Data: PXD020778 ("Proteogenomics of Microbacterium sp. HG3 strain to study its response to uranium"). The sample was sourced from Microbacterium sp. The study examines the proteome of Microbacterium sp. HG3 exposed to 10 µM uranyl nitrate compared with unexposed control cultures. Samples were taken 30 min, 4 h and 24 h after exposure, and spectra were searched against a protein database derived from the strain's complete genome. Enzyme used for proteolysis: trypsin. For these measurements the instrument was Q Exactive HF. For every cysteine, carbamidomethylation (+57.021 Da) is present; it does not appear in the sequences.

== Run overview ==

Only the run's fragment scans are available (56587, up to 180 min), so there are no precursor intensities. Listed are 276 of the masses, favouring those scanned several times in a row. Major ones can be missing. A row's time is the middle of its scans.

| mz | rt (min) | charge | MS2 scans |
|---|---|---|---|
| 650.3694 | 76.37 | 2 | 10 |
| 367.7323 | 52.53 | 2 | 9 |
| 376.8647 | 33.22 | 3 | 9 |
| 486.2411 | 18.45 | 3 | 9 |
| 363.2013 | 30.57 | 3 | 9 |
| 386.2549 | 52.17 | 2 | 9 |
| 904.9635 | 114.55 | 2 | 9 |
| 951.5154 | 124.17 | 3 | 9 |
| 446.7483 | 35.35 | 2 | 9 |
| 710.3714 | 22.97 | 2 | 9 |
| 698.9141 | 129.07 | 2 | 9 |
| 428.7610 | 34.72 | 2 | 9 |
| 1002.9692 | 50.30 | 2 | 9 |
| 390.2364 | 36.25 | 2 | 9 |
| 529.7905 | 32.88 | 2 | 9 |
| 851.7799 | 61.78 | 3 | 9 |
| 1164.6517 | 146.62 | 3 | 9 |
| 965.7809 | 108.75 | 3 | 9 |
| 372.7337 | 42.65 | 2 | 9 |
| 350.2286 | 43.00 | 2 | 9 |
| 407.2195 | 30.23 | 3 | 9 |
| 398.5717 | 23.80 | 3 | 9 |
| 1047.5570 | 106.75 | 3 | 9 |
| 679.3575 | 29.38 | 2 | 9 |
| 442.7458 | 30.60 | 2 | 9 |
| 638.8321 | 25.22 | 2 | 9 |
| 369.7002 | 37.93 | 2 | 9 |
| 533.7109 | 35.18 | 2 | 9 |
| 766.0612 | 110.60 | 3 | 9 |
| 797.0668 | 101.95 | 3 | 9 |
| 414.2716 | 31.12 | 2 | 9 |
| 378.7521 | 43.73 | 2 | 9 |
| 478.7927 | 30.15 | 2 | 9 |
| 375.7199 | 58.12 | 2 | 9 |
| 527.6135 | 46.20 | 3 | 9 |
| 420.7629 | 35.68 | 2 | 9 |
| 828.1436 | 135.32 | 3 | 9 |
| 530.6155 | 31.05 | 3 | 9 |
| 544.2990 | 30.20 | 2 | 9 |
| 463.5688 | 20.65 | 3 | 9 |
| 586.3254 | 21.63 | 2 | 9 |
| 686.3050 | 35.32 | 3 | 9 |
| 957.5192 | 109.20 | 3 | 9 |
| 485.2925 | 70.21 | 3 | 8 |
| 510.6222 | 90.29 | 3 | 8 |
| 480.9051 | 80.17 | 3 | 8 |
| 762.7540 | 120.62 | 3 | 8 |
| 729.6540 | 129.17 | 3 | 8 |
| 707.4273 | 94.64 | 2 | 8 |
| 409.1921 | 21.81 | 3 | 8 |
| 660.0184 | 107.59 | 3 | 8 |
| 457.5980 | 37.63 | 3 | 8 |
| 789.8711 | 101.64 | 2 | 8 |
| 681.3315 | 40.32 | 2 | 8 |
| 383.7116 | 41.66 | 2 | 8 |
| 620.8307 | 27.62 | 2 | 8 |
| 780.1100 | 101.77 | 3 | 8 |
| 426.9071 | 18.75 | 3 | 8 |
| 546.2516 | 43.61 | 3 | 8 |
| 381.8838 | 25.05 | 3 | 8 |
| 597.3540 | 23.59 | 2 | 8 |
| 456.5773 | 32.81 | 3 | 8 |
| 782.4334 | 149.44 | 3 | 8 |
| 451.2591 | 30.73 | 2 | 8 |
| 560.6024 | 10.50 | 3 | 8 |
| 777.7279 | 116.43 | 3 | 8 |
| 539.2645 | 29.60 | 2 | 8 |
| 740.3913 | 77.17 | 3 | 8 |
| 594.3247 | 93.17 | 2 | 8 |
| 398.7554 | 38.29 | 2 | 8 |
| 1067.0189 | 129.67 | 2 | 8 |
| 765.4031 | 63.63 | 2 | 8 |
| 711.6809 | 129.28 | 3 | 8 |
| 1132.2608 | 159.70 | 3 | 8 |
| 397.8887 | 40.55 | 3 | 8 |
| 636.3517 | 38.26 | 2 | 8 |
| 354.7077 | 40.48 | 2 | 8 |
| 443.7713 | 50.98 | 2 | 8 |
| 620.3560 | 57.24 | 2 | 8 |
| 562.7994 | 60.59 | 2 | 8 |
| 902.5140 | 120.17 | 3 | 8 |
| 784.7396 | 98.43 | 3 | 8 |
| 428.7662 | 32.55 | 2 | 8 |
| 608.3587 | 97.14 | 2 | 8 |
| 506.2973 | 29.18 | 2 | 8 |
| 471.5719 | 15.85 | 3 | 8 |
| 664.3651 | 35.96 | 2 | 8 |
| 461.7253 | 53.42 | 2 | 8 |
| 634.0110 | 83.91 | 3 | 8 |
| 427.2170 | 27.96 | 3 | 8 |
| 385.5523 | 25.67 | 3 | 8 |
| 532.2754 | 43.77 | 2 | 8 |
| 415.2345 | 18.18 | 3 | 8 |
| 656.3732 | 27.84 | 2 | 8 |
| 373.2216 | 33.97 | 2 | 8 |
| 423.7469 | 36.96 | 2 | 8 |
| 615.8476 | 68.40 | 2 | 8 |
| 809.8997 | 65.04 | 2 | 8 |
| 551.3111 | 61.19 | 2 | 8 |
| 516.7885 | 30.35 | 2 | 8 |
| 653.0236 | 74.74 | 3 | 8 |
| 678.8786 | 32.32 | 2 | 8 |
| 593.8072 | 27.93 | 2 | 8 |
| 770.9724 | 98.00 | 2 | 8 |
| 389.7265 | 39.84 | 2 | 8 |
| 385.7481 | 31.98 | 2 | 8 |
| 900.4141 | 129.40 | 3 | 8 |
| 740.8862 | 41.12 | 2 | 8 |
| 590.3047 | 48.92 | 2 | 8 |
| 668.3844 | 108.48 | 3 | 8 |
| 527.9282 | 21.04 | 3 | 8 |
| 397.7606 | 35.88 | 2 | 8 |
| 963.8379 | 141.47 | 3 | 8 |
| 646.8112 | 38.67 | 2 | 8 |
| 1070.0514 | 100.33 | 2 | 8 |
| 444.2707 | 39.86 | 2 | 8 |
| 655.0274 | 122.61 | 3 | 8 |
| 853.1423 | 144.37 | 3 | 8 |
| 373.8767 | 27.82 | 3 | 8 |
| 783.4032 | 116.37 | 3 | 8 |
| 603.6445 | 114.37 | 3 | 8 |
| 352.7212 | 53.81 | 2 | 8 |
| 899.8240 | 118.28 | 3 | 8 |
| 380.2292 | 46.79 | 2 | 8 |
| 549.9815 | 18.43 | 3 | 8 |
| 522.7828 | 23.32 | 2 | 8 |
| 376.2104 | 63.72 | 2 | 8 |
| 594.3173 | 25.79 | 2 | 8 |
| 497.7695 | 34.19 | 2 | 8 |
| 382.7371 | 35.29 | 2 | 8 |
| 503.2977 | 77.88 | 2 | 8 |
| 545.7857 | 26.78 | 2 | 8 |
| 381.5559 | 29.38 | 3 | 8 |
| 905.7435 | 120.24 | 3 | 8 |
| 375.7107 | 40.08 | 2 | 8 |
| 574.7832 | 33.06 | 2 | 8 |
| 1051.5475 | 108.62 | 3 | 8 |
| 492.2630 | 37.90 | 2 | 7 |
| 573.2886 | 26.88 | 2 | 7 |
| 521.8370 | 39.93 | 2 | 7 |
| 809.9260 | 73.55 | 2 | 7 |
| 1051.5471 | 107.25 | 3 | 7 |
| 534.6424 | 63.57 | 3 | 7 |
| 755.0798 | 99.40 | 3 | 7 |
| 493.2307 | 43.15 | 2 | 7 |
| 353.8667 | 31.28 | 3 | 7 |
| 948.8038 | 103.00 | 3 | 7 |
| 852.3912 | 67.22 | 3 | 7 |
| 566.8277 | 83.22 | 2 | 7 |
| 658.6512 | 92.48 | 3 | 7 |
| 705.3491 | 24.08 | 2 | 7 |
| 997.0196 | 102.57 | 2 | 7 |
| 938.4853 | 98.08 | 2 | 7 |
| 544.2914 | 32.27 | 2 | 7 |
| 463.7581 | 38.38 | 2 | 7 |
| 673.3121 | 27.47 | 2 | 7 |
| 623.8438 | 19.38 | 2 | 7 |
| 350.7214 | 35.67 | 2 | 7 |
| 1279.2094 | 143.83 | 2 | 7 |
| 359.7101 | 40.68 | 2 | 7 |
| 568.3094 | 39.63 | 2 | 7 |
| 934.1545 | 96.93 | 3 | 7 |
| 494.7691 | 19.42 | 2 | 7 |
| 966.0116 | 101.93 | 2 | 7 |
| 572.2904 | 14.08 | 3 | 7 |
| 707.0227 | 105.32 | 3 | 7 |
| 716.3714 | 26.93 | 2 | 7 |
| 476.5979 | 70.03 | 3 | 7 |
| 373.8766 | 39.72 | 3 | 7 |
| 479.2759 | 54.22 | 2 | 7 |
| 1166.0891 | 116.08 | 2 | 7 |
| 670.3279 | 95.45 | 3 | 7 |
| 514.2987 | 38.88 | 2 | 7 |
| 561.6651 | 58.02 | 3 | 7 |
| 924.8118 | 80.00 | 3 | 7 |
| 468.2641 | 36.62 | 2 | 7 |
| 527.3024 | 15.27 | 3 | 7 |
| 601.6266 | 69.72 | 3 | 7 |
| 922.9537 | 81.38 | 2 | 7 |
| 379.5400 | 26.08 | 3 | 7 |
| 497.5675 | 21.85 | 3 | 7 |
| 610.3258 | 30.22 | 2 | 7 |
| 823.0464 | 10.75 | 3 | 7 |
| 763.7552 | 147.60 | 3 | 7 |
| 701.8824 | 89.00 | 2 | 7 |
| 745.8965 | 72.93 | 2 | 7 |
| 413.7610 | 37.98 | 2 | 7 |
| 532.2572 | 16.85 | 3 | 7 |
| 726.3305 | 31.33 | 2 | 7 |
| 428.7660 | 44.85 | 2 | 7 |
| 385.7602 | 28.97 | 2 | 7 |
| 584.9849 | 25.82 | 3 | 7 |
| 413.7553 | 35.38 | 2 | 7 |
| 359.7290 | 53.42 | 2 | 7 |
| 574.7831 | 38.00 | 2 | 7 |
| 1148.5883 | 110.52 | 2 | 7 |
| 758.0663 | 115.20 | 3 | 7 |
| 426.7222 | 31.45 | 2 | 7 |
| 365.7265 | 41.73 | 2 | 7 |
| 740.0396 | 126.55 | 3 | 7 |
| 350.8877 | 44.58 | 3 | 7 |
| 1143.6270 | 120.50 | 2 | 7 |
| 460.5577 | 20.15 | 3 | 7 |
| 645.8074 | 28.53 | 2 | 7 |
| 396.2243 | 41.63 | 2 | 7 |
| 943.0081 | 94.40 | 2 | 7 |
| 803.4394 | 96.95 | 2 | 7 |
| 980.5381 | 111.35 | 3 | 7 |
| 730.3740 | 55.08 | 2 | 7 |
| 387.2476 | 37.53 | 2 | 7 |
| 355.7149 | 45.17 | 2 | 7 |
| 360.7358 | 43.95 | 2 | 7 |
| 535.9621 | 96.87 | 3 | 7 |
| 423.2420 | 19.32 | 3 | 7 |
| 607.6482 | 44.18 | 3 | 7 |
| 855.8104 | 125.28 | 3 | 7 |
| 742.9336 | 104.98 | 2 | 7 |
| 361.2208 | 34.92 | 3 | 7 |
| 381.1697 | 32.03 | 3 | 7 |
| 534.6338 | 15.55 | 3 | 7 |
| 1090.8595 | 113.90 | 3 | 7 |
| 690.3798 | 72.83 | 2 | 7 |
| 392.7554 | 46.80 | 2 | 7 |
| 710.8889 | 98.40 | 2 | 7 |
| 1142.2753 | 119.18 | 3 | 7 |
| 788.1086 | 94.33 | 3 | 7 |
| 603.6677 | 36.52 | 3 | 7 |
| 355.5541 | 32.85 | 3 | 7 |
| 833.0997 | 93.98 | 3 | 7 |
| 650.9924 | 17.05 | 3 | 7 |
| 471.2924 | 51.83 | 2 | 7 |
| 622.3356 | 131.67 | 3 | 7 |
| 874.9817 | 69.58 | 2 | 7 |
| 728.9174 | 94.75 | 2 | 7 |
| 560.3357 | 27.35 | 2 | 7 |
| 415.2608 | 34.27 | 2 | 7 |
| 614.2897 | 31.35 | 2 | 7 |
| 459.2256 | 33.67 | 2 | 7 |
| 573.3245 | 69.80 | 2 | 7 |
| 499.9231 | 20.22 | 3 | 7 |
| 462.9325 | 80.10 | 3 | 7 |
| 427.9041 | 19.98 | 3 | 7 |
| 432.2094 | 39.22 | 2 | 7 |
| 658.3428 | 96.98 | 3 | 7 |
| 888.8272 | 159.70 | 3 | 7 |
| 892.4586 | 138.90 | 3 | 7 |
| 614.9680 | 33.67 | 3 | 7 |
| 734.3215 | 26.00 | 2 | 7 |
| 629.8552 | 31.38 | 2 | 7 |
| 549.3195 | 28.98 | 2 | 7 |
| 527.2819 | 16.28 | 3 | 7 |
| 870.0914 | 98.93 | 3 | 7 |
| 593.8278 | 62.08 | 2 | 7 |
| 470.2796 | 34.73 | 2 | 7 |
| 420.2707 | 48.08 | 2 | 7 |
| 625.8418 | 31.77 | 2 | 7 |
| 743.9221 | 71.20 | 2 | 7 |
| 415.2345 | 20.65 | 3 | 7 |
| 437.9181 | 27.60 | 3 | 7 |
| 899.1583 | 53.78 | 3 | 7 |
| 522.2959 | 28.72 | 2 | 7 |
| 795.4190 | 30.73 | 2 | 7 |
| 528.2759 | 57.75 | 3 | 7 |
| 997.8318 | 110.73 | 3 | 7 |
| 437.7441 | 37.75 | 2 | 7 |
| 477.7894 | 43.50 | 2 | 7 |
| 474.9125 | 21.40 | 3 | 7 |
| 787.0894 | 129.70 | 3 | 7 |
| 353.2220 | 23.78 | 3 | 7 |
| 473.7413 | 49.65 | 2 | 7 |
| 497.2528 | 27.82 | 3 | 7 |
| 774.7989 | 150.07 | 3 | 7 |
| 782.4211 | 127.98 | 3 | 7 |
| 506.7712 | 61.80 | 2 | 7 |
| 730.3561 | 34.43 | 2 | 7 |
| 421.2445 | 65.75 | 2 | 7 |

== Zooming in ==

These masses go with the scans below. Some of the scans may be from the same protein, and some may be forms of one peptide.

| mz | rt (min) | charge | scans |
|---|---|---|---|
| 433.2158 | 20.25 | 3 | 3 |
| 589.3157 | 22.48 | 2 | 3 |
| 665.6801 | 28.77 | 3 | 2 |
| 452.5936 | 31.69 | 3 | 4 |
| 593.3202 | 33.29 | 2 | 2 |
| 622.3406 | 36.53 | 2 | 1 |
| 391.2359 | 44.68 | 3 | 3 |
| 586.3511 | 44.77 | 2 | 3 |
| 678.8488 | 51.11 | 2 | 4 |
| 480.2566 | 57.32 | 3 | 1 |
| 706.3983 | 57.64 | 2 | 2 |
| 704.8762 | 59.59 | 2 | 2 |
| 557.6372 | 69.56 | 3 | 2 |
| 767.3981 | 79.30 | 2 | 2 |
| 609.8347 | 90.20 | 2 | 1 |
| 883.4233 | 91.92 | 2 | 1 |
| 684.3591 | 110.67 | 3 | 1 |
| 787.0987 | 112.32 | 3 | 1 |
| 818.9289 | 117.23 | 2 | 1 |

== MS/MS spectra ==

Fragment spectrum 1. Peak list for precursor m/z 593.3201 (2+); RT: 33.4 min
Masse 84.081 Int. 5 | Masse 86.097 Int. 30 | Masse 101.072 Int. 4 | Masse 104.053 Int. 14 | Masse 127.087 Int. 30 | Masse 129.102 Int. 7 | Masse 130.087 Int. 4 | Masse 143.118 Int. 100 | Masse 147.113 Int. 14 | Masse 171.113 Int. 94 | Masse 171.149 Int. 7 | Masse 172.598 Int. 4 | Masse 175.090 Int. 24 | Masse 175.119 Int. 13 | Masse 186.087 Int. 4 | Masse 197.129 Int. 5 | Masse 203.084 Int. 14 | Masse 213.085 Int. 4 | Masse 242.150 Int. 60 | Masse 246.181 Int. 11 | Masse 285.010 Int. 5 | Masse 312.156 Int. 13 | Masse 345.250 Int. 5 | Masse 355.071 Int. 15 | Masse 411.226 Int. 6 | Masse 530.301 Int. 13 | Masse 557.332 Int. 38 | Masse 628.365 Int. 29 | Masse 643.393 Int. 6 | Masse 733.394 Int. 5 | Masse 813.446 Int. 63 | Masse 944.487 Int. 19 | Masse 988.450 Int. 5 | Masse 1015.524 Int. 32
Fragment annotation:
m/z 84.081: K-NH3 immonium
m/z 101.072: Q immonium
m/z 104.053: M immonium
m/z 129.102: y1-H2O
m/z 130.087: y1-NH3
m/z 143.118: a2
m/z 147.113: y1
m/z 171.113: b2
m/z 175.090: int(AM-CO)
m/z 186.087: int(GQ)
m/z 203.084: int(AM)
m/z 213.085: int(PD)
m/z 242.150: b3
m/z 246.181: y2
m/z 312.156: int(PDV)
m/z 345.250: y3
m/z 411.226: int(PDVV)
m/z 557.332: y5
m/z 628.365: y6
m/z 813.446: y8
m/z 944.487: y9
m/z 1015.524: y10
Peptide candidates:
  AVAMGQAPDVVK, 0.99
Source protein: Haloacid dehalogenase (MLI01_27070, A0A4Y4BAM7, Microbacterium maritypicum)

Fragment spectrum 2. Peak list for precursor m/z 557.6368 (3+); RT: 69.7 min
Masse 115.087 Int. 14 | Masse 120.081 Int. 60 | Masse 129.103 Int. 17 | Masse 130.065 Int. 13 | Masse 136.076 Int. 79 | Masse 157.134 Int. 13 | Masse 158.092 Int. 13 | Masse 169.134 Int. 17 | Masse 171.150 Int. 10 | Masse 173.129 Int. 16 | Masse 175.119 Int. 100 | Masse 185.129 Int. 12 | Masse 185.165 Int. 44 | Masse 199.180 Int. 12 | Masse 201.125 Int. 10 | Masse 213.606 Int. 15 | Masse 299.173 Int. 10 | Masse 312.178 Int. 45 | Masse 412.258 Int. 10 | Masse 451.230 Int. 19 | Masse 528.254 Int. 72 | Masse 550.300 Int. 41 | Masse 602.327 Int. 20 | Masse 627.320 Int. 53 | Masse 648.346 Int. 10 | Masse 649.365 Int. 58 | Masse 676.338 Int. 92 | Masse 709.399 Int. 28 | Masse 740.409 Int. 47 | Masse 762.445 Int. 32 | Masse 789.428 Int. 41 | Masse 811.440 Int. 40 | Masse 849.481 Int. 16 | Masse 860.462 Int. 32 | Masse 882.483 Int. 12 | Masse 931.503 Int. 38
Fragment annotation:
m/z 136.076: Y immonium
m/z 157.134: int(LA-CO)
m/z 158.092: y1-NH3
m/z 175.119: y1
m/z 185.129: int(LA)
m/z 312.178: y2
m/z 528.254: y4
m/z 627.320: y5
m/z 648.346: a6
m/z 676.338: b6
m/z 740.409: y6
m/z 789.428: b7
m/z 811.440: y7
m/z 860.462: b8
m/z 882.483: y8
m/z 931.503: b9
Peptide candidates:
  RLDAGYLAALVSEHR, 0.99
Further peaks fit a co-eluting peptide: LVRDPQLSIVVFER, charge 3, m/z 557.66; its peaks: y3 451.230, y4 550.300, y5 649.365, b6 709.399, y7 849.481

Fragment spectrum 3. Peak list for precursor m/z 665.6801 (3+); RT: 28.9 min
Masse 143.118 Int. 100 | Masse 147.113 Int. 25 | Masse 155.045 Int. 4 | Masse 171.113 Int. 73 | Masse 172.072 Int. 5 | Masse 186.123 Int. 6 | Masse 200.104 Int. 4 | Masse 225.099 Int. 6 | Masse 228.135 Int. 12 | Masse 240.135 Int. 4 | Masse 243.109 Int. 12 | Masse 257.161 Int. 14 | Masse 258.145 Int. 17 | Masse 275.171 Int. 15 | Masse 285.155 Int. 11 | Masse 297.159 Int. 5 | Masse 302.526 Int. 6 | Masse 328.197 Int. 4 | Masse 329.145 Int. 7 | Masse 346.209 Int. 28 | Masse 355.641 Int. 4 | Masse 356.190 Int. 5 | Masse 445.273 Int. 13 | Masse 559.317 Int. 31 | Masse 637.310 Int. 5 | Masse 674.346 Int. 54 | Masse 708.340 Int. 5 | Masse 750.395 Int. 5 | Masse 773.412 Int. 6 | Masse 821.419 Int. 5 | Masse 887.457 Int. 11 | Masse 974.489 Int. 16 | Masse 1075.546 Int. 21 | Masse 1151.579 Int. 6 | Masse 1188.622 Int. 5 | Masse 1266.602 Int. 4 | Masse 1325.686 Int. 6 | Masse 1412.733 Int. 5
Fragment annotation:
m/z 143.118: a2
m/z 147.113: y1
m/z 171.113: b2
m/z 172.072: int(GN)
m/z 200.104: int(AQ)
m/z 225.099: int(SH)
m/z 228.135: b3
m/z 243.109: int(AGN)
m/z 257.161: y2-H2O
m/z 258.145: y2-NH3
m/z 275.171: y2
m/z 285.155: int(GNL)
m/z 328.197: y3-H2O
m/z 329.145: int(NVN[Deamidated])
m/z 346.209: y3
m/z 356.190: int(NLQ)
m/z 445.273: y4
m/z 559.317: y5
m/z 674.346: y6
m/z 773.412: y7
m/z 887.457: y8
m/z 974.489: y9
m/z 1075.546: y10
m/z 1188.622: y11
m/z 1325.686: y12
Peptide candidates:
  VAGNLQSHLTSNVN[Deamidated]NVAQK, 0.85
  VAGNLQSHLTSNVNN[Deamidated]VAQK, 0.10

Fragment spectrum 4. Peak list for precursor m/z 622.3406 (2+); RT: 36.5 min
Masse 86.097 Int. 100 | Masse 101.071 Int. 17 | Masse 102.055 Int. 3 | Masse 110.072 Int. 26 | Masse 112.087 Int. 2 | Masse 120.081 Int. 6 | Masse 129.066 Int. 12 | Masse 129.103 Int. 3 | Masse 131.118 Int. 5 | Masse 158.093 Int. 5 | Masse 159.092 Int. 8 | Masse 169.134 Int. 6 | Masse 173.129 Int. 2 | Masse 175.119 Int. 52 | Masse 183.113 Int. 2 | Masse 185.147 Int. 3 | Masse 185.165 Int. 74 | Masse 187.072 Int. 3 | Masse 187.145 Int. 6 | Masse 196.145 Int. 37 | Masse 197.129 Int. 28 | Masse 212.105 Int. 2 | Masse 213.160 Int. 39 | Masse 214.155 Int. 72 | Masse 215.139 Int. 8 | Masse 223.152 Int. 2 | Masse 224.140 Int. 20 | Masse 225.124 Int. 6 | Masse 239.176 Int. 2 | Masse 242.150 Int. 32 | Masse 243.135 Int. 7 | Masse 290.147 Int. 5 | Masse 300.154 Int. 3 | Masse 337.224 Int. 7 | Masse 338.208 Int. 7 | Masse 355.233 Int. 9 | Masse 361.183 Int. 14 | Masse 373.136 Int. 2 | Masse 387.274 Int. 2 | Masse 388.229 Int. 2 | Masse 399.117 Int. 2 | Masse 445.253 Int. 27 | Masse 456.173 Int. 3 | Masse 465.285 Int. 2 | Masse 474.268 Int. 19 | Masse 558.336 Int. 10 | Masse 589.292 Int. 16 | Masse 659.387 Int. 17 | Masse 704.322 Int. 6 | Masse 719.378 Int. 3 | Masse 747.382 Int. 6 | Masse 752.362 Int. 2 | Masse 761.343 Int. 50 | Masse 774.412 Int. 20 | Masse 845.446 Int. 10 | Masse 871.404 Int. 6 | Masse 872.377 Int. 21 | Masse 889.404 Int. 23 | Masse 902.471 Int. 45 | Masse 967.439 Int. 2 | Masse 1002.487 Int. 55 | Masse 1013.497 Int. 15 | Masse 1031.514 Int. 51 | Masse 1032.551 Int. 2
Fragment annotation:
m/z 86.097: L/I immonium
m/z 101.071: int(GA-CO)
m/z 102.055: E immonium
m/z 112.087: R-NH3 immonium
m/z 129.066: int(GA)
m/z 158.093: y1-NH3
m/z 175.119: y1
m/z 185.165: a2
m/z 187.072: int(EG)
m/z 187.145: int(TI-CO)
m/z 197.129: int(TI-H2O)
m/z 213.160: b2
m/z 215.139: int(TI)
m/z 225.124: int(LE-H2O)
m/z 243.135: int(LE)
m/z 300.154: int(LEG)
m/z 373.136: int(EGAD)
m/z 388.229: y4
m/z 445.253: y5
m/z 558.336: y6
m/z 659.387: y7
m/z 774.412: y8
m/z 845.446: y9
m/z 902.471: y10
m/z 1013.497: y11-H2O
m/z 1031.514: y11
Peptide candidates:
  VLEGADTIGGGVR, 0.90
Source protein: NAD(P)/FAD-dependent oxidoreductase (NMQ05_05430, A0ACD4B9I0, Microbacterium maritypicum)
Further peaks fit a co-eluting peptide: QILQGDDIADR, charge 2, m/z 622.32; its peaks: b2 242.150, y2 290.147, b3 355.233, y3 361.183, y4 474.268, y5 589.292, y6 704.322, y7 761.343, y8 889.404, y9 1002.487

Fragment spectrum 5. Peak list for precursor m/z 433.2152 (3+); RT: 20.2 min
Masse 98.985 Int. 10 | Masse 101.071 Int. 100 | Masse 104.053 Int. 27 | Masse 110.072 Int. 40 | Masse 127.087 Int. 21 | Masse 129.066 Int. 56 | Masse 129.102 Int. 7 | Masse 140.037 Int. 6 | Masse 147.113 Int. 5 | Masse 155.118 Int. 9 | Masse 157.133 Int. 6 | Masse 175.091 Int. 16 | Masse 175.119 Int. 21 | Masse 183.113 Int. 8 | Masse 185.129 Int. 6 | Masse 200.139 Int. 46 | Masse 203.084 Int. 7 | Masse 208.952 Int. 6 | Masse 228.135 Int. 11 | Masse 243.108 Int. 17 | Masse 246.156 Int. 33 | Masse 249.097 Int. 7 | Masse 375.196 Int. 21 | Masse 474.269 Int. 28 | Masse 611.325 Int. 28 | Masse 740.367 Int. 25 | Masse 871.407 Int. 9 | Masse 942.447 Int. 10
Fragment annotation:
m/z 101.071: a2
m/z 104.053: M immonium
m/z 110.072: H immonium
m/z 129.066: b2
m/z 157.133: int(LA-CO)
m/z 175.091: int(AM-CO)
m/z 175.119: y1
m/z 185.129: int(LA)
m/z 200.139: int(NL-CO)
m/z 203.084: int(AM)
m/z 228.135: int(NL)
m/z 243.108: b3
m/z 246.156: y2
m/z 375.196: y3
m/z 474.269: y4
m/z 611.325: y5
m/z 740.367: y6
m/z 871.407: y7
m/z 942.447: y8
Peptide candidates:
  GANLAMEHVEAR, 0.99
Source protein: L-glutamate gamma-semialdehyde dehydrogenase (F6W70_01720, A0AAD3ZYZ9, Microbacterium maritypicum)

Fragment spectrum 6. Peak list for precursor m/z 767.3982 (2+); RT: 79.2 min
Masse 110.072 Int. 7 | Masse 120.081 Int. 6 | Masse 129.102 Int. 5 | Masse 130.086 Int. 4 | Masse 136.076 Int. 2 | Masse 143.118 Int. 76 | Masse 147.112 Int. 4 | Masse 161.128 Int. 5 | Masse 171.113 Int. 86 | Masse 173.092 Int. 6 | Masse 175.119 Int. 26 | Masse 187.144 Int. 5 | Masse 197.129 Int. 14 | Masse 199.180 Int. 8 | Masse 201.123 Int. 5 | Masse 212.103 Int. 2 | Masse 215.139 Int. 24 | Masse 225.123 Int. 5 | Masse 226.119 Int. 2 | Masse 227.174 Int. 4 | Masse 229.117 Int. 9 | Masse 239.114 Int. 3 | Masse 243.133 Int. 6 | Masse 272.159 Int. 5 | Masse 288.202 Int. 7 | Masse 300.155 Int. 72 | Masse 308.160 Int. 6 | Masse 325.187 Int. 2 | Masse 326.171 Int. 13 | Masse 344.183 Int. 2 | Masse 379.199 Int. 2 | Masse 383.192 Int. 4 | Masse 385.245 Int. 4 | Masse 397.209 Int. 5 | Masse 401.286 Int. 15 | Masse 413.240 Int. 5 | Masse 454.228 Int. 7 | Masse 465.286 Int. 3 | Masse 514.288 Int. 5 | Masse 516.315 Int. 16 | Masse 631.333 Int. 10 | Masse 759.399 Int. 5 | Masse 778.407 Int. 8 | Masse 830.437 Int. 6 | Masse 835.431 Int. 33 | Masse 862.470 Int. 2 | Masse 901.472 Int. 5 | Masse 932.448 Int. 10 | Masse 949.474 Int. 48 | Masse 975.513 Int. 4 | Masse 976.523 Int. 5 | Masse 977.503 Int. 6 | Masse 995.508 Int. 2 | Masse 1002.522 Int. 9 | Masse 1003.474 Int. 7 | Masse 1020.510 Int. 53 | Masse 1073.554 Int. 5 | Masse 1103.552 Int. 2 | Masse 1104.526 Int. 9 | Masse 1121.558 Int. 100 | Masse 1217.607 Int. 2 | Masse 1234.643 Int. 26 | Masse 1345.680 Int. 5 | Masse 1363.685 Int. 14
Fragment annotation:
m/z 120.081: F immonium
m/z 143.118: a2
m/z 171.113: b2
m/z 173.092: int(TA)
m/z 175.119: y1
m/z 187.144: int(IT-CO)
m/z 197.129: int(IT-H2O)
m/z 199.180: int(II-CO)
m/z 201.123: int(VE-CO)
m/z 215.139: int(IT)
m/z 225.123: int(EI-H2O)
m/z 227.174: int(II)
m/z 229.117: int(VE)
m/z 243.133: int(EI)
m/z 272.159: a3
m/z 288.202: y2
m/z 300.155: b3
m/z 326.171: int(EIT-H2O)
m/z 344.183: int(EIT)
m/z 385.245: a4
m/z 401.286: y3
m/z 413.240: b4
m/z 514.288: b5
m/z 516.315: y4
m/z 778.407: y6
m/z 835.431: y7
m/z 932.448: y8-NH3
m/z 949.474: y8
m/z 1020.510: y9
m/z 1103.552: y10-H2O
m/z 1104.526: y10-NH3
m/z 1121.558: y10
m/z 1217.607: y11-NH3
m/z 1234.643: y11
m/z 1345.680: y12-H2O
m/z 1363.685: y12
Peptide candidates:
  AVEITANGFDDIIR, 0.99

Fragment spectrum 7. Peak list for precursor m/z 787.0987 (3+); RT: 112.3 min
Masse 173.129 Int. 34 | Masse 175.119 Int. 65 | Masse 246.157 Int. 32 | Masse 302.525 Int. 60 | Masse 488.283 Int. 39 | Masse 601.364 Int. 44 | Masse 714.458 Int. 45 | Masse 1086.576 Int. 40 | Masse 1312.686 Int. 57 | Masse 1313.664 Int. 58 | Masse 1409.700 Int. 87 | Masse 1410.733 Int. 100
Fragment annotation:
m/z 175.119: y1
m/z 246.157: y2
m/z 488.283: y4
m/z 601.364: y5
m/z 714.458: y6
m/z 1086.576: y10
m/z 1312.686: y12
m/z 1409.700: y13
Peptide candidates:
  GTLQVLLAGPPPEDDAALIELAR, 0.90

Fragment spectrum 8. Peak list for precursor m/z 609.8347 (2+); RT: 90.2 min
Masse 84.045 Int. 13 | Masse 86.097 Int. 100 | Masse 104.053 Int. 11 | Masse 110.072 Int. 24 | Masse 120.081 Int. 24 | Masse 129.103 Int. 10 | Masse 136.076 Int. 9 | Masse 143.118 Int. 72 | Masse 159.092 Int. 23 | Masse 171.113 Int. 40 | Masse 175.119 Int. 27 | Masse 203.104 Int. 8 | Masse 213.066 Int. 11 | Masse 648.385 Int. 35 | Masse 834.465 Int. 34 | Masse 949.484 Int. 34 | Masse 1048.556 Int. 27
Fragment annotation:
m/z 86.097: L/I immonium
m/z 120.081: F immonium
m/z 143.118: a2
m/z 159.092: W immonium
m/z 171.113: b2
m/z 175.119: y1
m/z 648.385: y6
m/z 834.465: y7
m/z 949.484: y8
m/z 1048.556: y9
Peptide candidates:
  AVVDWGFVGLR, 0.99

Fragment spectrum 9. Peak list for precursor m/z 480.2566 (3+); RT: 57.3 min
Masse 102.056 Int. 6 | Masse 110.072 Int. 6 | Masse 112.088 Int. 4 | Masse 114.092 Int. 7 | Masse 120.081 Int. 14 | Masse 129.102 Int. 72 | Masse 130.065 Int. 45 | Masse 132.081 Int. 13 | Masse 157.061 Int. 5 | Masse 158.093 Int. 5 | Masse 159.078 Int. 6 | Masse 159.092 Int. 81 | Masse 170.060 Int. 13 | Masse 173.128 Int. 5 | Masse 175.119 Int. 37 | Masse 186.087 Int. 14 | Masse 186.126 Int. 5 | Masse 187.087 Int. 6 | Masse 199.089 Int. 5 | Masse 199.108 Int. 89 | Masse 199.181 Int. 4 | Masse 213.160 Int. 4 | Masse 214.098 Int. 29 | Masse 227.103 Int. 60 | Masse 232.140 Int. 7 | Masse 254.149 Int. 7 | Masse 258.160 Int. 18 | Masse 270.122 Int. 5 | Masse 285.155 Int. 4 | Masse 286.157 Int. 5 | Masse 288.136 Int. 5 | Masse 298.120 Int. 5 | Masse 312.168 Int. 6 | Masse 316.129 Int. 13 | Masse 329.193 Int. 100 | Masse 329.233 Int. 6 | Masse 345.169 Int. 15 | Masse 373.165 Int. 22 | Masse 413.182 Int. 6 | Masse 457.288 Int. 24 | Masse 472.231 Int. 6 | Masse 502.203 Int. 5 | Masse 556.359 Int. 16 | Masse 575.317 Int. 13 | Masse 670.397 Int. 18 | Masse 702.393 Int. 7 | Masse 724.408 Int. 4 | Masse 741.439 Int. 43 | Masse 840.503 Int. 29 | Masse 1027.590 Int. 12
Fragment annotation:
m/z 102.056: E immonium
m/z 112.088: R-NH3 immonium
m/z 158.093: y1-NH3
m/z 159.092: W immonium
m/z 175.119: y1
m/z 186.087: int(AN)
m/z 199.108: a2
m/z 227.103: b2
m/z 232.140: y2
m/z 258.160: int(WV-CO)
m/z 285.155: int(VAN)
m/z 286.157: int(WV)
m/z 288.136: int(EW-CO)
m/z 298.120: int(EW-H2O)
m/z 312.168: y3-NH3
m/z 316.129: int(EW)
m/z 329.193: y3
m/z 345.169: int(WW-CO)
m/z 373.165: int(WW)
m/z 413.182: b3
m/z 457.288: y4
m/z 472.231: int(WWV)
m/z 556.359: y5
m/z 670.397: y6
m/z 724.408: y7-NH3
m/z 741.439: y7
m/z 840.503: y8
Peptide candidates:
  PEWWVANVKPGR, 0.99
Source protein: 50S ribosomal protein L16 (rplP, A0ACD4B4L4, Microbacterium maritypicum)

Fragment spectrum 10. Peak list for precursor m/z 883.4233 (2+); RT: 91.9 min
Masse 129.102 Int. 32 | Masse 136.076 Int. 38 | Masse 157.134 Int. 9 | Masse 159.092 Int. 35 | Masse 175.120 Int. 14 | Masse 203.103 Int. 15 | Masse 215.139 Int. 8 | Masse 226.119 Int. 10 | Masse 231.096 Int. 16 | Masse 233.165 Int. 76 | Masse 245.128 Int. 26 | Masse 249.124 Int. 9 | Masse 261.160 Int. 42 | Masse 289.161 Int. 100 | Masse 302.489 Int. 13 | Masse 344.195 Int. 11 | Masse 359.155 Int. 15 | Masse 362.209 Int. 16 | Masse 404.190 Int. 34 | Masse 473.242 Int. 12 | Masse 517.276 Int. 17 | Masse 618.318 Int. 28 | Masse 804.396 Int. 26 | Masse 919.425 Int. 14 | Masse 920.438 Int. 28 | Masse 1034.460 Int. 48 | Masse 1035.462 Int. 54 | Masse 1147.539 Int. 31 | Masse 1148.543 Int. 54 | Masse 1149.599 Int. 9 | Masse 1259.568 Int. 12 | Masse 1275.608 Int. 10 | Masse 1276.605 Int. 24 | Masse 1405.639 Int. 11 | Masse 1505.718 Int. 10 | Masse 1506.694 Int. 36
Fragment annotation:
m/z 159.092: W immonium
m/z 175.120: y1
m/z 203.103: int(TE-CO)
m/z 215.139: int(TL)
m/z 231.096: int(TE)
m/z 233.165: a2
m/z 249.124: int(FT)
m/z 261.160: b2
m/z 289.161: y3
m/z 344.195: b3-H2O
m/z 359.155: int(TEQ)
m/z 362.209: b3
m/z 404.190: y4
m/z 473.242: b4-H2O
m/z 517.276: y5
m/z 618.318: y6
m/z 804.396: y7
m/z 919.425: y8
m/z 1034.460: y9
m/z 1035.462: y9 13C
m/z 1147.539: y10
m/z 1148.543: b9
m/z 1275.608: y11
Peptide candidates:
  LFTEQLDDWTLDGGR, 0.75
  LFTEQIDDWTLDGGR, 0.25
Source protein: Haloacid dehalogenase (MLI01_27070, A0A4Y4BAM7, Microbacterium maritypicum)

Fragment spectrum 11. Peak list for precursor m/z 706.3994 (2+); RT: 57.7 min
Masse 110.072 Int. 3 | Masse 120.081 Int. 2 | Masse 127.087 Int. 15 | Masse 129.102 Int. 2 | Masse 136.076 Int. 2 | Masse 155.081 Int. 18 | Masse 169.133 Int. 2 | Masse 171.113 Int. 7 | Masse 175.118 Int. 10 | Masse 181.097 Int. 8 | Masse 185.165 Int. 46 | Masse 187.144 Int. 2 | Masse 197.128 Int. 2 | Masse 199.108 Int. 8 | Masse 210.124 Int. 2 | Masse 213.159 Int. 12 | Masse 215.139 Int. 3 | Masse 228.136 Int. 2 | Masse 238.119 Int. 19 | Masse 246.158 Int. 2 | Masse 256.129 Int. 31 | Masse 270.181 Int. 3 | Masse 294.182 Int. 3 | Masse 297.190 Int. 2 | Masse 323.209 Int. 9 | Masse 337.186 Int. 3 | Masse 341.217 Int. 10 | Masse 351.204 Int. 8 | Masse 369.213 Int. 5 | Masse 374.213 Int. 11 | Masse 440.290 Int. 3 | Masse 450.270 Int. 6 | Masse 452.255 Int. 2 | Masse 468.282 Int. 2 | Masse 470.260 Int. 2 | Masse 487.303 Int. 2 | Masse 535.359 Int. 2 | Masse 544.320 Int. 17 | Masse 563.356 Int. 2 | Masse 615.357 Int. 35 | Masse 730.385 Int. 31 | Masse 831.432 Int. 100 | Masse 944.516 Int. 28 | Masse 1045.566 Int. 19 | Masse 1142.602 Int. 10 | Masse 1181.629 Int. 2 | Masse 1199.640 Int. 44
Fragment annotation:
m/z 127.087: int(GP-CO)
m/z 155.081: int(GP)
m/z 171.113: int(GL)
m/z 175.118: y1
m/z 181.097: int(PT-H2O)
m/z 185.165: a2
m/z 187.144: int(TI-CO)
m/z 197.128: int(TI-H2O)
m/z 199.108: int(PT)
m/z 213.159: b2
m/z 215.139: int(TI)
m/z 228.136: int(GLG)
m/z 238.119: int(GPT-H2O)
m/z 246.158: y2
m/z 256.129: int(GPT)
m/z 270.181: b3
m/z 369.213: int(GPTI)
m/z 374.213: y4
m/z 450.270: b5-H2O
m/z 468.282: b5
m/z 487.303: y5
m/z 544.320: y6
m/z 563.356: b6-H2O
m/z 615.357: y7
m/z 730.385: y8
m/z 831.432: y9
m/z 944.516: y10
m/z 1045.566: y11
m/z 1142.602: y12
m/z 1181.629: y13-H2O
m/z 1199.640: y13
Peptide candidates:
  LVGPTITDAGLGAAR, 0.99
Source protein: Pyridoxal-dependent decarboxylase (NMQ05_15225, A0ACD4B4G8, Microbacterium maritypicum)

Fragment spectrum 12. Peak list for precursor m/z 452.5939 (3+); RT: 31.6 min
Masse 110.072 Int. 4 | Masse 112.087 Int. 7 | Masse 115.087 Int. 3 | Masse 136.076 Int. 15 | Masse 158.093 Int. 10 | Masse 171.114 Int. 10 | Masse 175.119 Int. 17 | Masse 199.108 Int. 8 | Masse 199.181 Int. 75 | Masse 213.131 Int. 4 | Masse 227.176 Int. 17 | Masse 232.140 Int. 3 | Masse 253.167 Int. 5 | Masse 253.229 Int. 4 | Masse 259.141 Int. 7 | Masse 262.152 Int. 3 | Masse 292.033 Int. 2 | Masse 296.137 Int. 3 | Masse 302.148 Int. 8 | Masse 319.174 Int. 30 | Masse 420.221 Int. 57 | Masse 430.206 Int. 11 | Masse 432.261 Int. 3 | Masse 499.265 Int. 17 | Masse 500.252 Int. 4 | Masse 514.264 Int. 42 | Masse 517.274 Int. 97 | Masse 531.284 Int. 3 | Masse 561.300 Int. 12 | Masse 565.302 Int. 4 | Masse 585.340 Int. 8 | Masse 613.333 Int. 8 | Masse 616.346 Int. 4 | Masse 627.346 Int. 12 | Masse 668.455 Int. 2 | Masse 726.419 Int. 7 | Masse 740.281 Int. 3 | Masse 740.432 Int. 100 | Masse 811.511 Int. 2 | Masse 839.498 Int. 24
Fragment annotation:
m/z 112.087: R-NH3 immonium
m/z 158.093: y1-NH3
m/z 171.114: int(PT-CO)
m/z 175.119: y1
m/z 199.108: int(PT)
m/z 199.181: a2
m/z 227.176: b2
m/z 232.140: y2
m/z 259.141: y5(2+)
m/z 302.148: y3-NH3
m/z 319.174: y3
m/z 420.221: y4
m/z 499.265: y5-H2O
m/z 500.252: y5-NH3
m/z 514.264: int(LRED)
m/z 517.274: y5
m/z 565.302: y10(2+)
m/z 613.333: y11-NH3(2+)
m/z 616.346: y6
m/z 740.432: b6
m/z 811.511: a7
m/z 839.498: b7
Peptide candidates:
  LILREDVPTSGR, 0.99

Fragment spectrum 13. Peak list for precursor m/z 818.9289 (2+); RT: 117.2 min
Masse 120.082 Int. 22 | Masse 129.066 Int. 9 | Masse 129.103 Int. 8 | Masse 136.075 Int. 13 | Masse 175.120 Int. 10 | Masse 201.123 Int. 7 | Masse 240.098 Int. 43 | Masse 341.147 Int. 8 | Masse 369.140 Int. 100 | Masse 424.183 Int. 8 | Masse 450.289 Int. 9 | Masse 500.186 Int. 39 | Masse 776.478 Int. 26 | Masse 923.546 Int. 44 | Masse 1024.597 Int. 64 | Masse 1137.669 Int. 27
Fragment annotation:
m/z 120.082: F immonium
m/z 129.103: y1-H2O
m/z 240.098: b2
m/z 341.147: a3
m/z 369.140: b3
m/z 450.289: y3
m/z 500.186: b4
m/z 776.478: y6
m/z 923.546: y7
m/z 1024.597: y8
m/z 1137.669: y9
Peptide candidates:
  [Gln->pyro-Glu]-QQEMLTFLNVFRK, 0.99

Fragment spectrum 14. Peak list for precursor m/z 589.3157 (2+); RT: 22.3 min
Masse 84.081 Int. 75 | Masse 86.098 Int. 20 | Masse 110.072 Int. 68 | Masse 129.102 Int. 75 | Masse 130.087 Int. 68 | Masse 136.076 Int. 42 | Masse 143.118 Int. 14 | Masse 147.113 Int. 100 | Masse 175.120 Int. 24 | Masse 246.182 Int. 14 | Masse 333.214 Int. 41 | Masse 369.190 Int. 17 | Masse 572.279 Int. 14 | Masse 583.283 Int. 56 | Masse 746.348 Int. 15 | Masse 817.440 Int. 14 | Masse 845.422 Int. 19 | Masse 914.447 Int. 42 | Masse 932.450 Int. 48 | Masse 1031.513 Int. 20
Fragment annotation:
m/z 84.081: K-NH3 immonium
m/z 129.102: y1-H2O
m/z 130.087: y1-NH3
m/z 136.076: Y immonium
m/z 147.113: y1
m/z 246.182: y2
m/z 333.214: y3
m/z 369.190: b3
m/z 583.283: b5
m/z 746.348: b6
m/z 845.422: b7
m/z 914.447: b8-H2O
m/z 932.450: b8
m/z 1031.513: b9
Peptide candidates:
  RPDVDYVSVK, 0.99
Source protein: L-glutamate gamma-semialdehyde dehydrogenase (F6W70_01720, A0AAD3ZYZ9, Microbacterium maritypicum)

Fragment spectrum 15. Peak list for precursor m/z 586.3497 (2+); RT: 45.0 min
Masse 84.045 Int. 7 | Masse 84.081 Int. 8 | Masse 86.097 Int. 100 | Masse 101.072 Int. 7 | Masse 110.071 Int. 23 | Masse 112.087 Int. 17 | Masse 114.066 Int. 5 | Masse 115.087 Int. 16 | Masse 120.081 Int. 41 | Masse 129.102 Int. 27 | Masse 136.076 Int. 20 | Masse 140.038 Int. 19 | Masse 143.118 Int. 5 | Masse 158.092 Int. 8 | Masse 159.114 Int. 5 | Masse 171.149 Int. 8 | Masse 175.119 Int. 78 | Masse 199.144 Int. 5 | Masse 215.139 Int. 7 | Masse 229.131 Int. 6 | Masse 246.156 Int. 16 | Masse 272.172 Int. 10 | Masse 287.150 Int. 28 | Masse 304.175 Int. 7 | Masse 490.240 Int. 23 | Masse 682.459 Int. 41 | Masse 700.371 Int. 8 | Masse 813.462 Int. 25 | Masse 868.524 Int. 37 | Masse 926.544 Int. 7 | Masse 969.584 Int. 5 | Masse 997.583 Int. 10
Fragment annotation:
m/z 84.045: E-H2O immonium
m/z 86.097: L/I immonium
m/z 112.087: R-NH3 immonium
m/z 120.081: F immonium
m/z 158.092: y1-NH3
m/z 175.119: y1
m/z 229.131: y2-NH3
m/z 246.156: y2
m/z 287.150: b2-NH3
m/z 304.175: b2
m/z 490.240: b4
m/z 682.459: y6
m/z 700.371: b6
m/z 813.462: b7
m/z 868.524: y8
m/z 926.544: b8
m/z 969.584: a9
m/z 997.583: b9
Peptide candidates:
  FRGEPLLIAR, 0.99

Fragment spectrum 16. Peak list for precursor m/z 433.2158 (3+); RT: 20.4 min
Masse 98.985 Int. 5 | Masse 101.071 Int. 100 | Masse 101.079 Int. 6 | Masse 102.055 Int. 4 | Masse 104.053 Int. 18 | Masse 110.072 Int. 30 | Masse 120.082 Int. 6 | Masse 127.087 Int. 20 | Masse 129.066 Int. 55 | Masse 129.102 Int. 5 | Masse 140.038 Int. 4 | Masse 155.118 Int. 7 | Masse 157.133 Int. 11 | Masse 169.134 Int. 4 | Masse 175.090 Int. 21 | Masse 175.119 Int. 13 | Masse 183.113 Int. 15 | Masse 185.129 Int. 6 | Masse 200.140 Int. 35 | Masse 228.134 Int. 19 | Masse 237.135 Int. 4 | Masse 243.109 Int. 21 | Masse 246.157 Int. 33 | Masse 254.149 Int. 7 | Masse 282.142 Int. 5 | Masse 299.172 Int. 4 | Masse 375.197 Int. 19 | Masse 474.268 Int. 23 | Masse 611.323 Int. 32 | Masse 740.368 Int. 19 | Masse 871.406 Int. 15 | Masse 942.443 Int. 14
Same precursor as scan 5 and at about the same time. Recurring here: scan 5's y1, y2, y3, y4, y5, y6, y7 and y8.
Fragment annotation:
m/z 101.071: a2
m/z 102.055: E immonium
m/z 104.053: M immonium
m/z 110.072: H immonium
m/z 129.066: b2
m/z 157.133: int(LA-CO)
m/z 175.119: y1
m/z 185.129: int(LA)
m/z 200.140: int(NL-CO)
m/z 228.134: int(NL)
m/z 237.135: int(HV)
m/z 243.109: b3
m/z 246.157: y2
m/z 299.172: int(ANL)
m/z 375.197: y3
m/z 474.268: y4
m/z 611.323: y5
m/z 740.368: y6
m/z 871.406: y7
m/z 942.443: y8
Peptide candidates:
  GANLAMEHVEAR, 0.99
Source protein: L-glutamate gamma-semialdehyde dehydrogenase (F6W70_01720, A0AAD3ZYZ9, Microbacterium maritypicum)

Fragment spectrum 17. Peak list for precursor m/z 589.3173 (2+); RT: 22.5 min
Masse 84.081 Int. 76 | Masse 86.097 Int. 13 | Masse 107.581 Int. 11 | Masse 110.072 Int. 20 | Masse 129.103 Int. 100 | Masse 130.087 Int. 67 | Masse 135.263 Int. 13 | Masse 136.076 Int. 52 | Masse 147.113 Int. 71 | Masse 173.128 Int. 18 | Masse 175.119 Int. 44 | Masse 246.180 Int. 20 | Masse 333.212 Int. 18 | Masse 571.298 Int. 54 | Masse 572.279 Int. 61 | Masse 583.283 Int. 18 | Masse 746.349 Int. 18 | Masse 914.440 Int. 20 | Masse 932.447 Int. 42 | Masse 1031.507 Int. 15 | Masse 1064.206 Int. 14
The same precursor as scan 14 and at about the same time. Shared peaks include that scan's b5, b6, b8, b9, y1, y2 and y3.
Fragment annotation:
m/z 84.081: K-NH3 immonium
m/z 129.103: y1-H2O
m/z 130.087: y1-NH3
m/z 136.076: Y immonium
m/z 147.113: y1
m/z 246.180: y2
m/z 333.212: y3
m/z 583.283: b5
m/z 746.349: b6
m/z 914.440: b8-H2O
m/z 932.447: b8
m/z 1031.507: b9
Peptide candidates:
  RPDVDYVSVK, 0.99
Source protein: L-glutamate gamma-semialdehyde dehydrogenase (F6W70_01720, A0AAD3ZYZ9, Microbacterium maritypicum)

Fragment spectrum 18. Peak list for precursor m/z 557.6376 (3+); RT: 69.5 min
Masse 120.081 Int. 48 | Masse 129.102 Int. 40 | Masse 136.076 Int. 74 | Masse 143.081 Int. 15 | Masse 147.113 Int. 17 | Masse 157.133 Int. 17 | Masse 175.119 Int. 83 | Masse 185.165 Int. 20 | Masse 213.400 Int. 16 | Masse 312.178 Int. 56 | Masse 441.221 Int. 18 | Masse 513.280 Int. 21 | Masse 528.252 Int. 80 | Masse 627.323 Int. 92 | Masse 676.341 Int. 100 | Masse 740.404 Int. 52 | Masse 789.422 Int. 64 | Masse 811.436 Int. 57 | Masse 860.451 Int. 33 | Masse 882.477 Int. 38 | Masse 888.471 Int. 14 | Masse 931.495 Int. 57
The same precursor as scan 2 and at about the same time. The peaks in common include scan 2's b9, y1, y2, y4, y5, y6, y7 and y8.
Fragment annotation:
m/z 136.076: Y immonium
m/z 143.081: int(AA)
m/z 175.119: y1
m/z 312.178: y2
m/z 441.221: y3
m/z 513.280: b5
m/z 528.252: y4
m/z 627.323: y5
m/z 676.341: b6
m/z 740.404: y6
m/z 789.422: b7
m/z 811.436: y7
m/z 860.451: b8
m/z 882.477: y8
m/z 931.495: b9
Peptide candidates:
  RLDAGYLAALVSEHR, 0.99

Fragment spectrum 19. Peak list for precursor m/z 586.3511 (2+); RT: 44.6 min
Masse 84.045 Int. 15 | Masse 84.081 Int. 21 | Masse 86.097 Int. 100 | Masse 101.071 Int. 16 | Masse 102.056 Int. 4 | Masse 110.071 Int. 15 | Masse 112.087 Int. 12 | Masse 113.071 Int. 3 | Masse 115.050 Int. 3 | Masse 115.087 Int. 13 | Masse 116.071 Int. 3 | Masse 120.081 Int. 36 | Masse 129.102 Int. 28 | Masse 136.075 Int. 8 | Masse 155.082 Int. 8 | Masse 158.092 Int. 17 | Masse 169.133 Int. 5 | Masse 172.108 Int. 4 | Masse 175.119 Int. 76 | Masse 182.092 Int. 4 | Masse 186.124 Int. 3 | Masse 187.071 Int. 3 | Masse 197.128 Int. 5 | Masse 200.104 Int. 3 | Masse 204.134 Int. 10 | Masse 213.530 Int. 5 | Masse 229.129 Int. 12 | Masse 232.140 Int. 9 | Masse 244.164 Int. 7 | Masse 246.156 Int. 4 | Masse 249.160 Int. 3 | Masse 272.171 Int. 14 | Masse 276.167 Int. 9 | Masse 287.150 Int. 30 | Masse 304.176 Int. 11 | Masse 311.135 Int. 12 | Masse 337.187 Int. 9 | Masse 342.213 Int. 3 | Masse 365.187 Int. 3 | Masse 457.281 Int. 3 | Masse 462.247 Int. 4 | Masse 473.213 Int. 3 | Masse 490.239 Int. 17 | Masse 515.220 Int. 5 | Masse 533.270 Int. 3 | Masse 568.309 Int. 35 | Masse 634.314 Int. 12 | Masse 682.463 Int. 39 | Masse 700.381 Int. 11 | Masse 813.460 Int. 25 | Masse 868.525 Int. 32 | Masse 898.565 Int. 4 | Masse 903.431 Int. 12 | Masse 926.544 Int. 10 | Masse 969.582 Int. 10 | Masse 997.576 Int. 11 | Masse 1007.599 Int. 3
The same precursor as scan 15 and at about the same time. Shared peaks include that scan's b6, b7, b8, b9, y1, y2, y6 and y8.
Fragment annotation:
m/z 84.045: E-H2O immonium
m/z 86.097: L/I immonium
m/z 102.056: E immonium
m/z 112.087: R-NH3 immonium
m/z 120.081: F immonium
m/z 158.092: y1-NH3
m/z 175.119: y1
m/z 187.071: int(GE)
m/z 229.129: y2-NH3
m/z 246.156: y2
m/z 287.150: b2-NH3
m/z 304.176: b2
m/z 342.213: y3-NH3
m/z 462.247: a4
m/z 473.213: b4-NH3
m/z 490.239: b4
m/z 682.463: y6
m/z 700.381: b6
m/z 813.460: b7
m/z 868.525: y8
m/z 926.544: b8
m/z 969.582: a9
m/z 997.576: b9
m/z 1007.599: y9-NH3
Peptide candidates:
  FRGEPLLIAR, 0.99

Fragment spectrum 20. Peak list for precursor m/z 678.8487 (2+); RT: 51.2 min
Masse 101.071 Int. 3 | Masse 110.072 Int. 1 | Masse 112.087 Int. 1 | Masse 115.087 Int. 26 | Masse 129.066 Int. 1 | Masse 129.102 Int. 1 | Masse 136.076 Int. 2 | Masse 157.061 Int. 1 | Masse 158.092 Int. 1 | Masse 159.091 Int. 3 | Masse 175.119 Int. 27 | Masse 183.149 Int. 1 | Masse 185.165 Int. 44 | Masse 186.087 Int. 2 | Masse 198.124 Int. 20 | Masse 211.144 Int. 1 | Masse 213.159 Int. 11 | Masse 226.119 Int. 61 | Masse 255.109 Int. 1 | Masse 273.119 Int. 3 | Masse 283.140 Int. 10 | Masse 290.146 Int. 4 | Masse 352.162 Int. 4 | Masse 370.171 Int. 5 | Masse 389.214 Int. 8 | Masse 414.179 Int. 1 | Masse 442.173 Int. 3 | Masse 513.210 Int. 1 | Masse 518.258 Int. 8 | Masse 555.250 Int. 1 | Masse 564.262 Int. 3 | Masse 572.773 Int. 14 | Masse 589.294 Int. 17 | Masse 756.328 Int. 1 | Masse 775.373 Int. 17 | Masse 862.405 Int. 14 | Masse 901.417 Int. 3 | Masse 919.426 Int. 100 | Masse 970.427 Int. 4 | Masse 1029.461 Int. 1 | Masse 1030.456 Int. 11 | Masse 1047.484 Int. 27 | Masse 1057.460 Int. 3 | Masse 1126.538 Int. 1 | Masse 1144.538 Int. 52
Fragment annotation:
m/z 101.071: Q immonium
m/z 112.087: R-NH3 immonium
m/z 158.092: y1-NH3
m/z 159.091: W immonium
m/z 175.119: y1
m/z 183.149: int(LP-CO)
m/z 185.165: a2
m/z 186.087: int(QG)
m/z 198.124: int(PQ-CO)
m/z 211.144: int(LP)
m/z 213.159: b2
m/z 226.119: int(PQ)
m/z 273.119: y2-NH3
m/z 283.140: int(PQG)
m/z 290.146: y2
m/z 370.171: int(PQGS)
m/z 389.214: y3
m/z 518.258: y4
m/z 564.262: y10-NH3(2+)
m/z 572.773: y10(2+)
m/z 589.294: y5
m/z 775.373: y6
m/z 862.405: y7
m/z 901.417: y8-H2O
m/z 919.426: y8
m/z 1030.456: y9-NH3
m/z 1047.484: y9
m/z 1144.538: y10
Peptide candidates:
  VLPQGSWAEVDR, 0.99

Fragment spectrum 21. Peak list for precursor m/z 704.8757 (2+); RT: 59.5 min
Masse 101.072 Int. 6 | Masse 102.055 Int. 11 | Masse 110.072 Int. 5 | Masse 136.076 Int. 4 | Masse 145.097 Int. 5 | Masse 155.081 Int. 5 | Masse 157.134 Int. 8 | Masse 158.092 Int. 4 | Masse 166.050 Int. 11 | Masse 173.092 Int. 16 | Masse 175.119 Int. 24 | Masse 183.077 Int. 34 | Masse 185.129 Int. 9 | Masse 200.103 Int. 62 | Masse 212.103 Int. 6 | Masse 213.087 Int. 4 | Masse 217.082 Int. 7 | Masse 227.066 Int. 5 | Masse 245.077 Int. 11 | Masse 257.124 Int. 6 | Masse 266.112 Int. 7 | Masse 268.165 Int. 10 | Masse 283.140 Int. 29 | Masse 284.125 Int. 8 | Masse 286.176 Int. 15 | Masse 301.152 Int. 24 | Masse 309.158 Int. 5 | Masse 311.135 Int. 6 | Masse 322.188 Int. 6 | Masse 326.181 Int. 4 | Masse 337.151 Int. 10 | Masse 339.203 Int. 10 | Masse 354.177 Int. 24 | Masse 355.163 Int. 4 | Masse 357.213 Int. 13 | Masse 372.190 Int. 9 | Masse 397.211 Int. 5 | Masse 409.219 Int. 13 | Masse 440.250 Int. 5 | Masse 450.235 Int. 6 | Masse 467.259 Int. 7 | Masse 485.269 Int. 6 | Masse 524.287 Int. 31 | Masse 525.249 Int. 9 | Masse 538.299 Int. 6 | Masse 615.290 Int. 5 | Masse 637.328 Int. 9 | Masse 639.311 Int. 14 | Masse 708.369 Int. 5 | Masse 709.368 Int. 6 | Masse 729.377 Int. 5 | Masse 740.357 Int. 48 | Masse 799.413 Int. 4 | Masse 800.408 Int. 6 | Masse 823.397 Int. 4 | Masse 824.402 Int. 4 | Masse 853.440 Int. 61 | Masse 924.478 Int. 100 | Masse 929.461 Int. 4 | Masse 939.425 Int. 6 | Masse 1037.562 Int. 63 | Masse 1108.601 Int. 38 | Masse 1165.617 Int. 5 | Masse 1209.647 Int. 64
Fragment annotation:
m/z 101.072: Q immonium
m/z 145.097: int(TA-CO)
m/z 155.081: int(TA-H2O)
m/z 157.134: int(AL-CO)
m/z 158.092: y1-NH3
m/z 173.092: int(TA)
m/z 175.119: y1
m/z 183.077: b2-NH3
m/z 185.129: int(AL)
m/z 200.103: b2
m/z 217.082: int(TD)
m/z 268.165: int(TAL-H2O)
m/z 283.140: b3-H2O
m/z 284.125: b3-NH3
m/z 286.176: int(TAL)
m/z 301.152: b3
m/z 322.188: y2
m/z 354.177: b4-H2O
m/z 355.163: b4-NH3
m/z 357.213: int(TALA)
m/z 372.190: b4
m/z 467.259: b5-H2O
m/z 485.269: b5
m/z 524.287: y4
m/z 538.299: b6-H2O
m/z 639.311: y5
m/z 740.357: y6
m/z 853.440: y7
m/z 924.478: y8
m/z 1037.562: y9
m/z 1108.601: y10
m/z 1209.647: y11
Peptide candidates:
  AQTALAITDTTFR, 0.99
Further peaks fit a co-eluting peptide: SGVAHYLAEDEDDAIDYAR, charge 3, m/z 703.98; its peaks: y3 409.219, b6 615.290, y5 637.328, y6 708.369, b8 799.413, y7 823.397

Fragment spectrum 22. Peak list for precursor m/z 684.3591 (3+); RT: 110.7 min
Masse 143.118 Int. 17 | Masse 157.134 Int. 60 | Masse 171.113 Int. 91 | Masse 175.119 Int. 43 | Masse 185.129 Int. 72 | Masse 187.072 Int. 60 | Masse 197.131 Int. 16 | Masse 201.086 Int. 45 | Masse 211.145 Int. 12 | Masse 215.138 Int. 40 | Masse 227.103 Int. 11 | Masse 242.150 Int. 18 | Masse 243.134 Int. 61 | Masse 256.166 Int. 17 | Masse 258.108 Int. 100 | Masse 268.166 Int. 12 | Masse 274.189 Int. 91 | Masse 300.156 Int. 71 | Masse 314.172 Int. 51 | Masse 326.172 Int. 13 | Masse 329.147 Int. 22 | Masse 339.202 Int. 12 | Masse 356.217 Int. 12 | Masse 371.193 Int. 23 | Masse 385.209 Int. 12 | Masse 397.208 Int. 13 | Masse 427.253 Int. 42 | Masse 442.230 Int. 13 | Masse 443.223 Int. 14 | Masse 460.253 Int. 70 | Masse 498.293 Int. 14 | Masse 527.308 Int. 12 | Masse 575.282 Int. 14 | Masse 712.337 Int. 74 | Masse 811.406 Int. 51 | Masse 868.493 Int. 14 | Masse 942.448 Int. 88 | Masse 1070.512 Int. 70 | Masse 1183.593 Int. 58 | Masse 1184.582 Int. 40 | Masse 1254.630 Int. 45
Fragment annotation:
m/z 143.118: a2
m/z 157.134: int(AL-CO)
m/z 171.113: b2
m/z 175.119: y1
m/z 185.129: int(AL)
m/z 187.072: int(GE)
m/z 201.086: int(EA)
m/z 215.138: int(LE-CO)
m/z 242.150: int(LQ)
m/z 243.134: int(LE)
m/z 256.166: int(AAL)
m/z 258.108: int(GEA)
m/z 274.189: y2
m/z 300.156: b3
m/z 314.172: int(ALE)
m/z 329.147: int(GEAA)
m/z 356.217: int(LEL)
m/z 371.193: b4
m/z 385.209: int(EAAL)
m/z 397.208: y7-H2O(2+)
m/z 427.253: int(ALEL)
m/z 442.230: b5
m/z 443.223: y4-NH3
m/z 460.253: y4
m/z 575.282: y5
m/z 712.337: y6
m/z 811.406: y7
m/z 942.448: y8
m/z 1070.512: y9
m/z 1183.593: y10
m/z 1254.630: y11
Peptide candidates:
  LGEAALELALQMVHDGEVR, 0.99

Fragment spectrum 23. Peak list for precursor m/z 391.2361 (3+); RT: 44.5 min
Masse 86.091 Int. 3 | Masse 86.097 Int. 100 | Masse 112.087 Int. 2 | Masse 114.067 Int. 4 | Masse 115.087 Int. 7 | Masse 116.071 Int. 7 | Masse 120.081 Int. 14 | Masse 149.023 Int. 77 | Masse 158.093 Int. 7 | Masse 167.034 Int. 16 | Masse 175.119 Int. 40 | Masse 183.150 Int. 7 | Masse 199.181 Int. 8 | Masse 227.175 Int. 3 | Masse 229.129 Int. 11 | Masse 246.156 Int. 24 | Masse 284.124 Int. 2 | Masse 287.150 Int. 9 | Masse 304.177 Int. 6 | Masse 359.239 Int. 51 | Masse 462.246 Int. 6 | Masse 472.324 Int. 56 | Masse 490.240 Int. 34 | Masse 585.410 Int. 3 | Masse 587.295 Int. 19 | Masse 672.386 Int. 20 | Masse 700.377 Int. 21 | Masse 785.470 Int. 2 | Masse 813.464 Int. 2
The same neutral mass as scan 19, in a different charge state and at about the same time. The peaks in common include scan 19's b2, b4, b6, b7, y1 and y2.
Fragment annotation:
m/z 86.097: L/I immonium
m/z 112.087: R-NH3 immonium
m/z 120.081: F immonium
m/z 158.093: y1-NH3
m/z 175.119: y1
m/z 199.181: int(LL-CO)
m/z 227.175: int(LL)
m/z 229.129: y2-NH3
m/z 246.156: y2
m/z 284.124: int(GEP)
m/z 287.150: b2-NH3
m/z 304.177: b2
m/z 359.239: y3
m/z 462.246: a4
m/z 472.324: y4
m/z 490.240: b4
m/z 585.410: y5
m/z 587.295: b5
m/z 672.386: a6
m/z 700.377: b6
m/z 785.470: a7
m/z 813.464: b7
Peptide candidates:
  FRGEPLLIAR, 0.99

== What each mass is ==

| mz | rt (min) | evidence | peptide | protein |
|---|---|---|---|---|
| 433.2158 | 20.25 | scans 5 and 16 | GANLAMEHVEAR | L-glutamate gamma-semialdehyde dehydrogenase (A0AAD3ZYZ9) |
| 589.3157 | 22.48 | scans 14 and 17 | RPDVDYVSVK | L-glutamate gamma-semialdehyde dehydrogenase (A0AAD3ZYZ9) |
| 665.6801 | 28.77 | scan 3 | VAGNLQSHLTSNVN[Deamidated]NVAQK (site uncertain) | - |
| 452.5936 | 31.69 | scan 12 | LILREDVPTSGR | - |
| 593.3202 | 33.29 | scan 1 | AVAMGQAPDVVK | Haloacid dehalogenase (A0A4Y4BAM7) |
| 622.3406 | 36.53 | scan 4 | VLEGADTIGGGVR | NAD(P)/FAD-dependent oxidoreductase (A0ACD4B9I0) |
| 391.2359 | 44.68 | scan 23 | FRGEPLLIAR | - |
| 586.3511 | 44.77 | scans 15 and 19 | FRGEPLLIAR | - |
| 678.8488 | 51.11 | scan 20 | VLPQGSWAEVDR | - |
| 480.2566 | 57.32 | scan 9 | PEWWVANVKPGR | rplP |
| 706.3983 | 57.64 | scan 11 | LVGPTITDAGLGAAR | Pyridoxal-dependent decarboxylase (A0ACD4B4G8) |
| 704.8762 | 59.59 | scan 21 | AQTALAITDTTFR | - |
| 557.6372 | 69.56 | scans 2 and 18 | RLDAGYLAALVSEHR | - |
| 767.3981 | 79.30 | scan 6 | AVEITANGFDDIIR | - |
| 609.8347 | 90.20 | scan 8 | AVVDWGFVGLR | - |
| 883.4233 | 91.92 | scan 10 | LFTEQLDDWTLDGGR (I or L uncertain) | Haloacid dehalogenase (A0A4Y4BAM7) |
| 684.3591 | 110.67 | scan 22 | LGEAALELALQMVHDGEVR | - |
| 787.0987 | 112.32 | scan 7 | GTLQVLLAGPPPEDDAALIELAR | - |
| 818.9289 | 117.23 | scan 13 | [Gln->pyro-Glu]-QQEMLTFLNVFRK | - |

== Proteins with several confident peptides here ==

- Scans 1 and 10: 2 peptides of Haloacid dehalogenase (MLI01_27070, A0A4Y4BAM7, Microbacterium maritypicum). These scans cover residues 117-131 and 230-241 of its 273 residues.
- Scans 5, 14, 16 and 17: 2 peptides of L-glutamate gamma-semialdehyde dehydrogenase (F6W70_01720, A0AAD3ZYZ9, Microbacterium maritypicum). These scans cover residues 173-182 and 291-302 of its 1216 residues.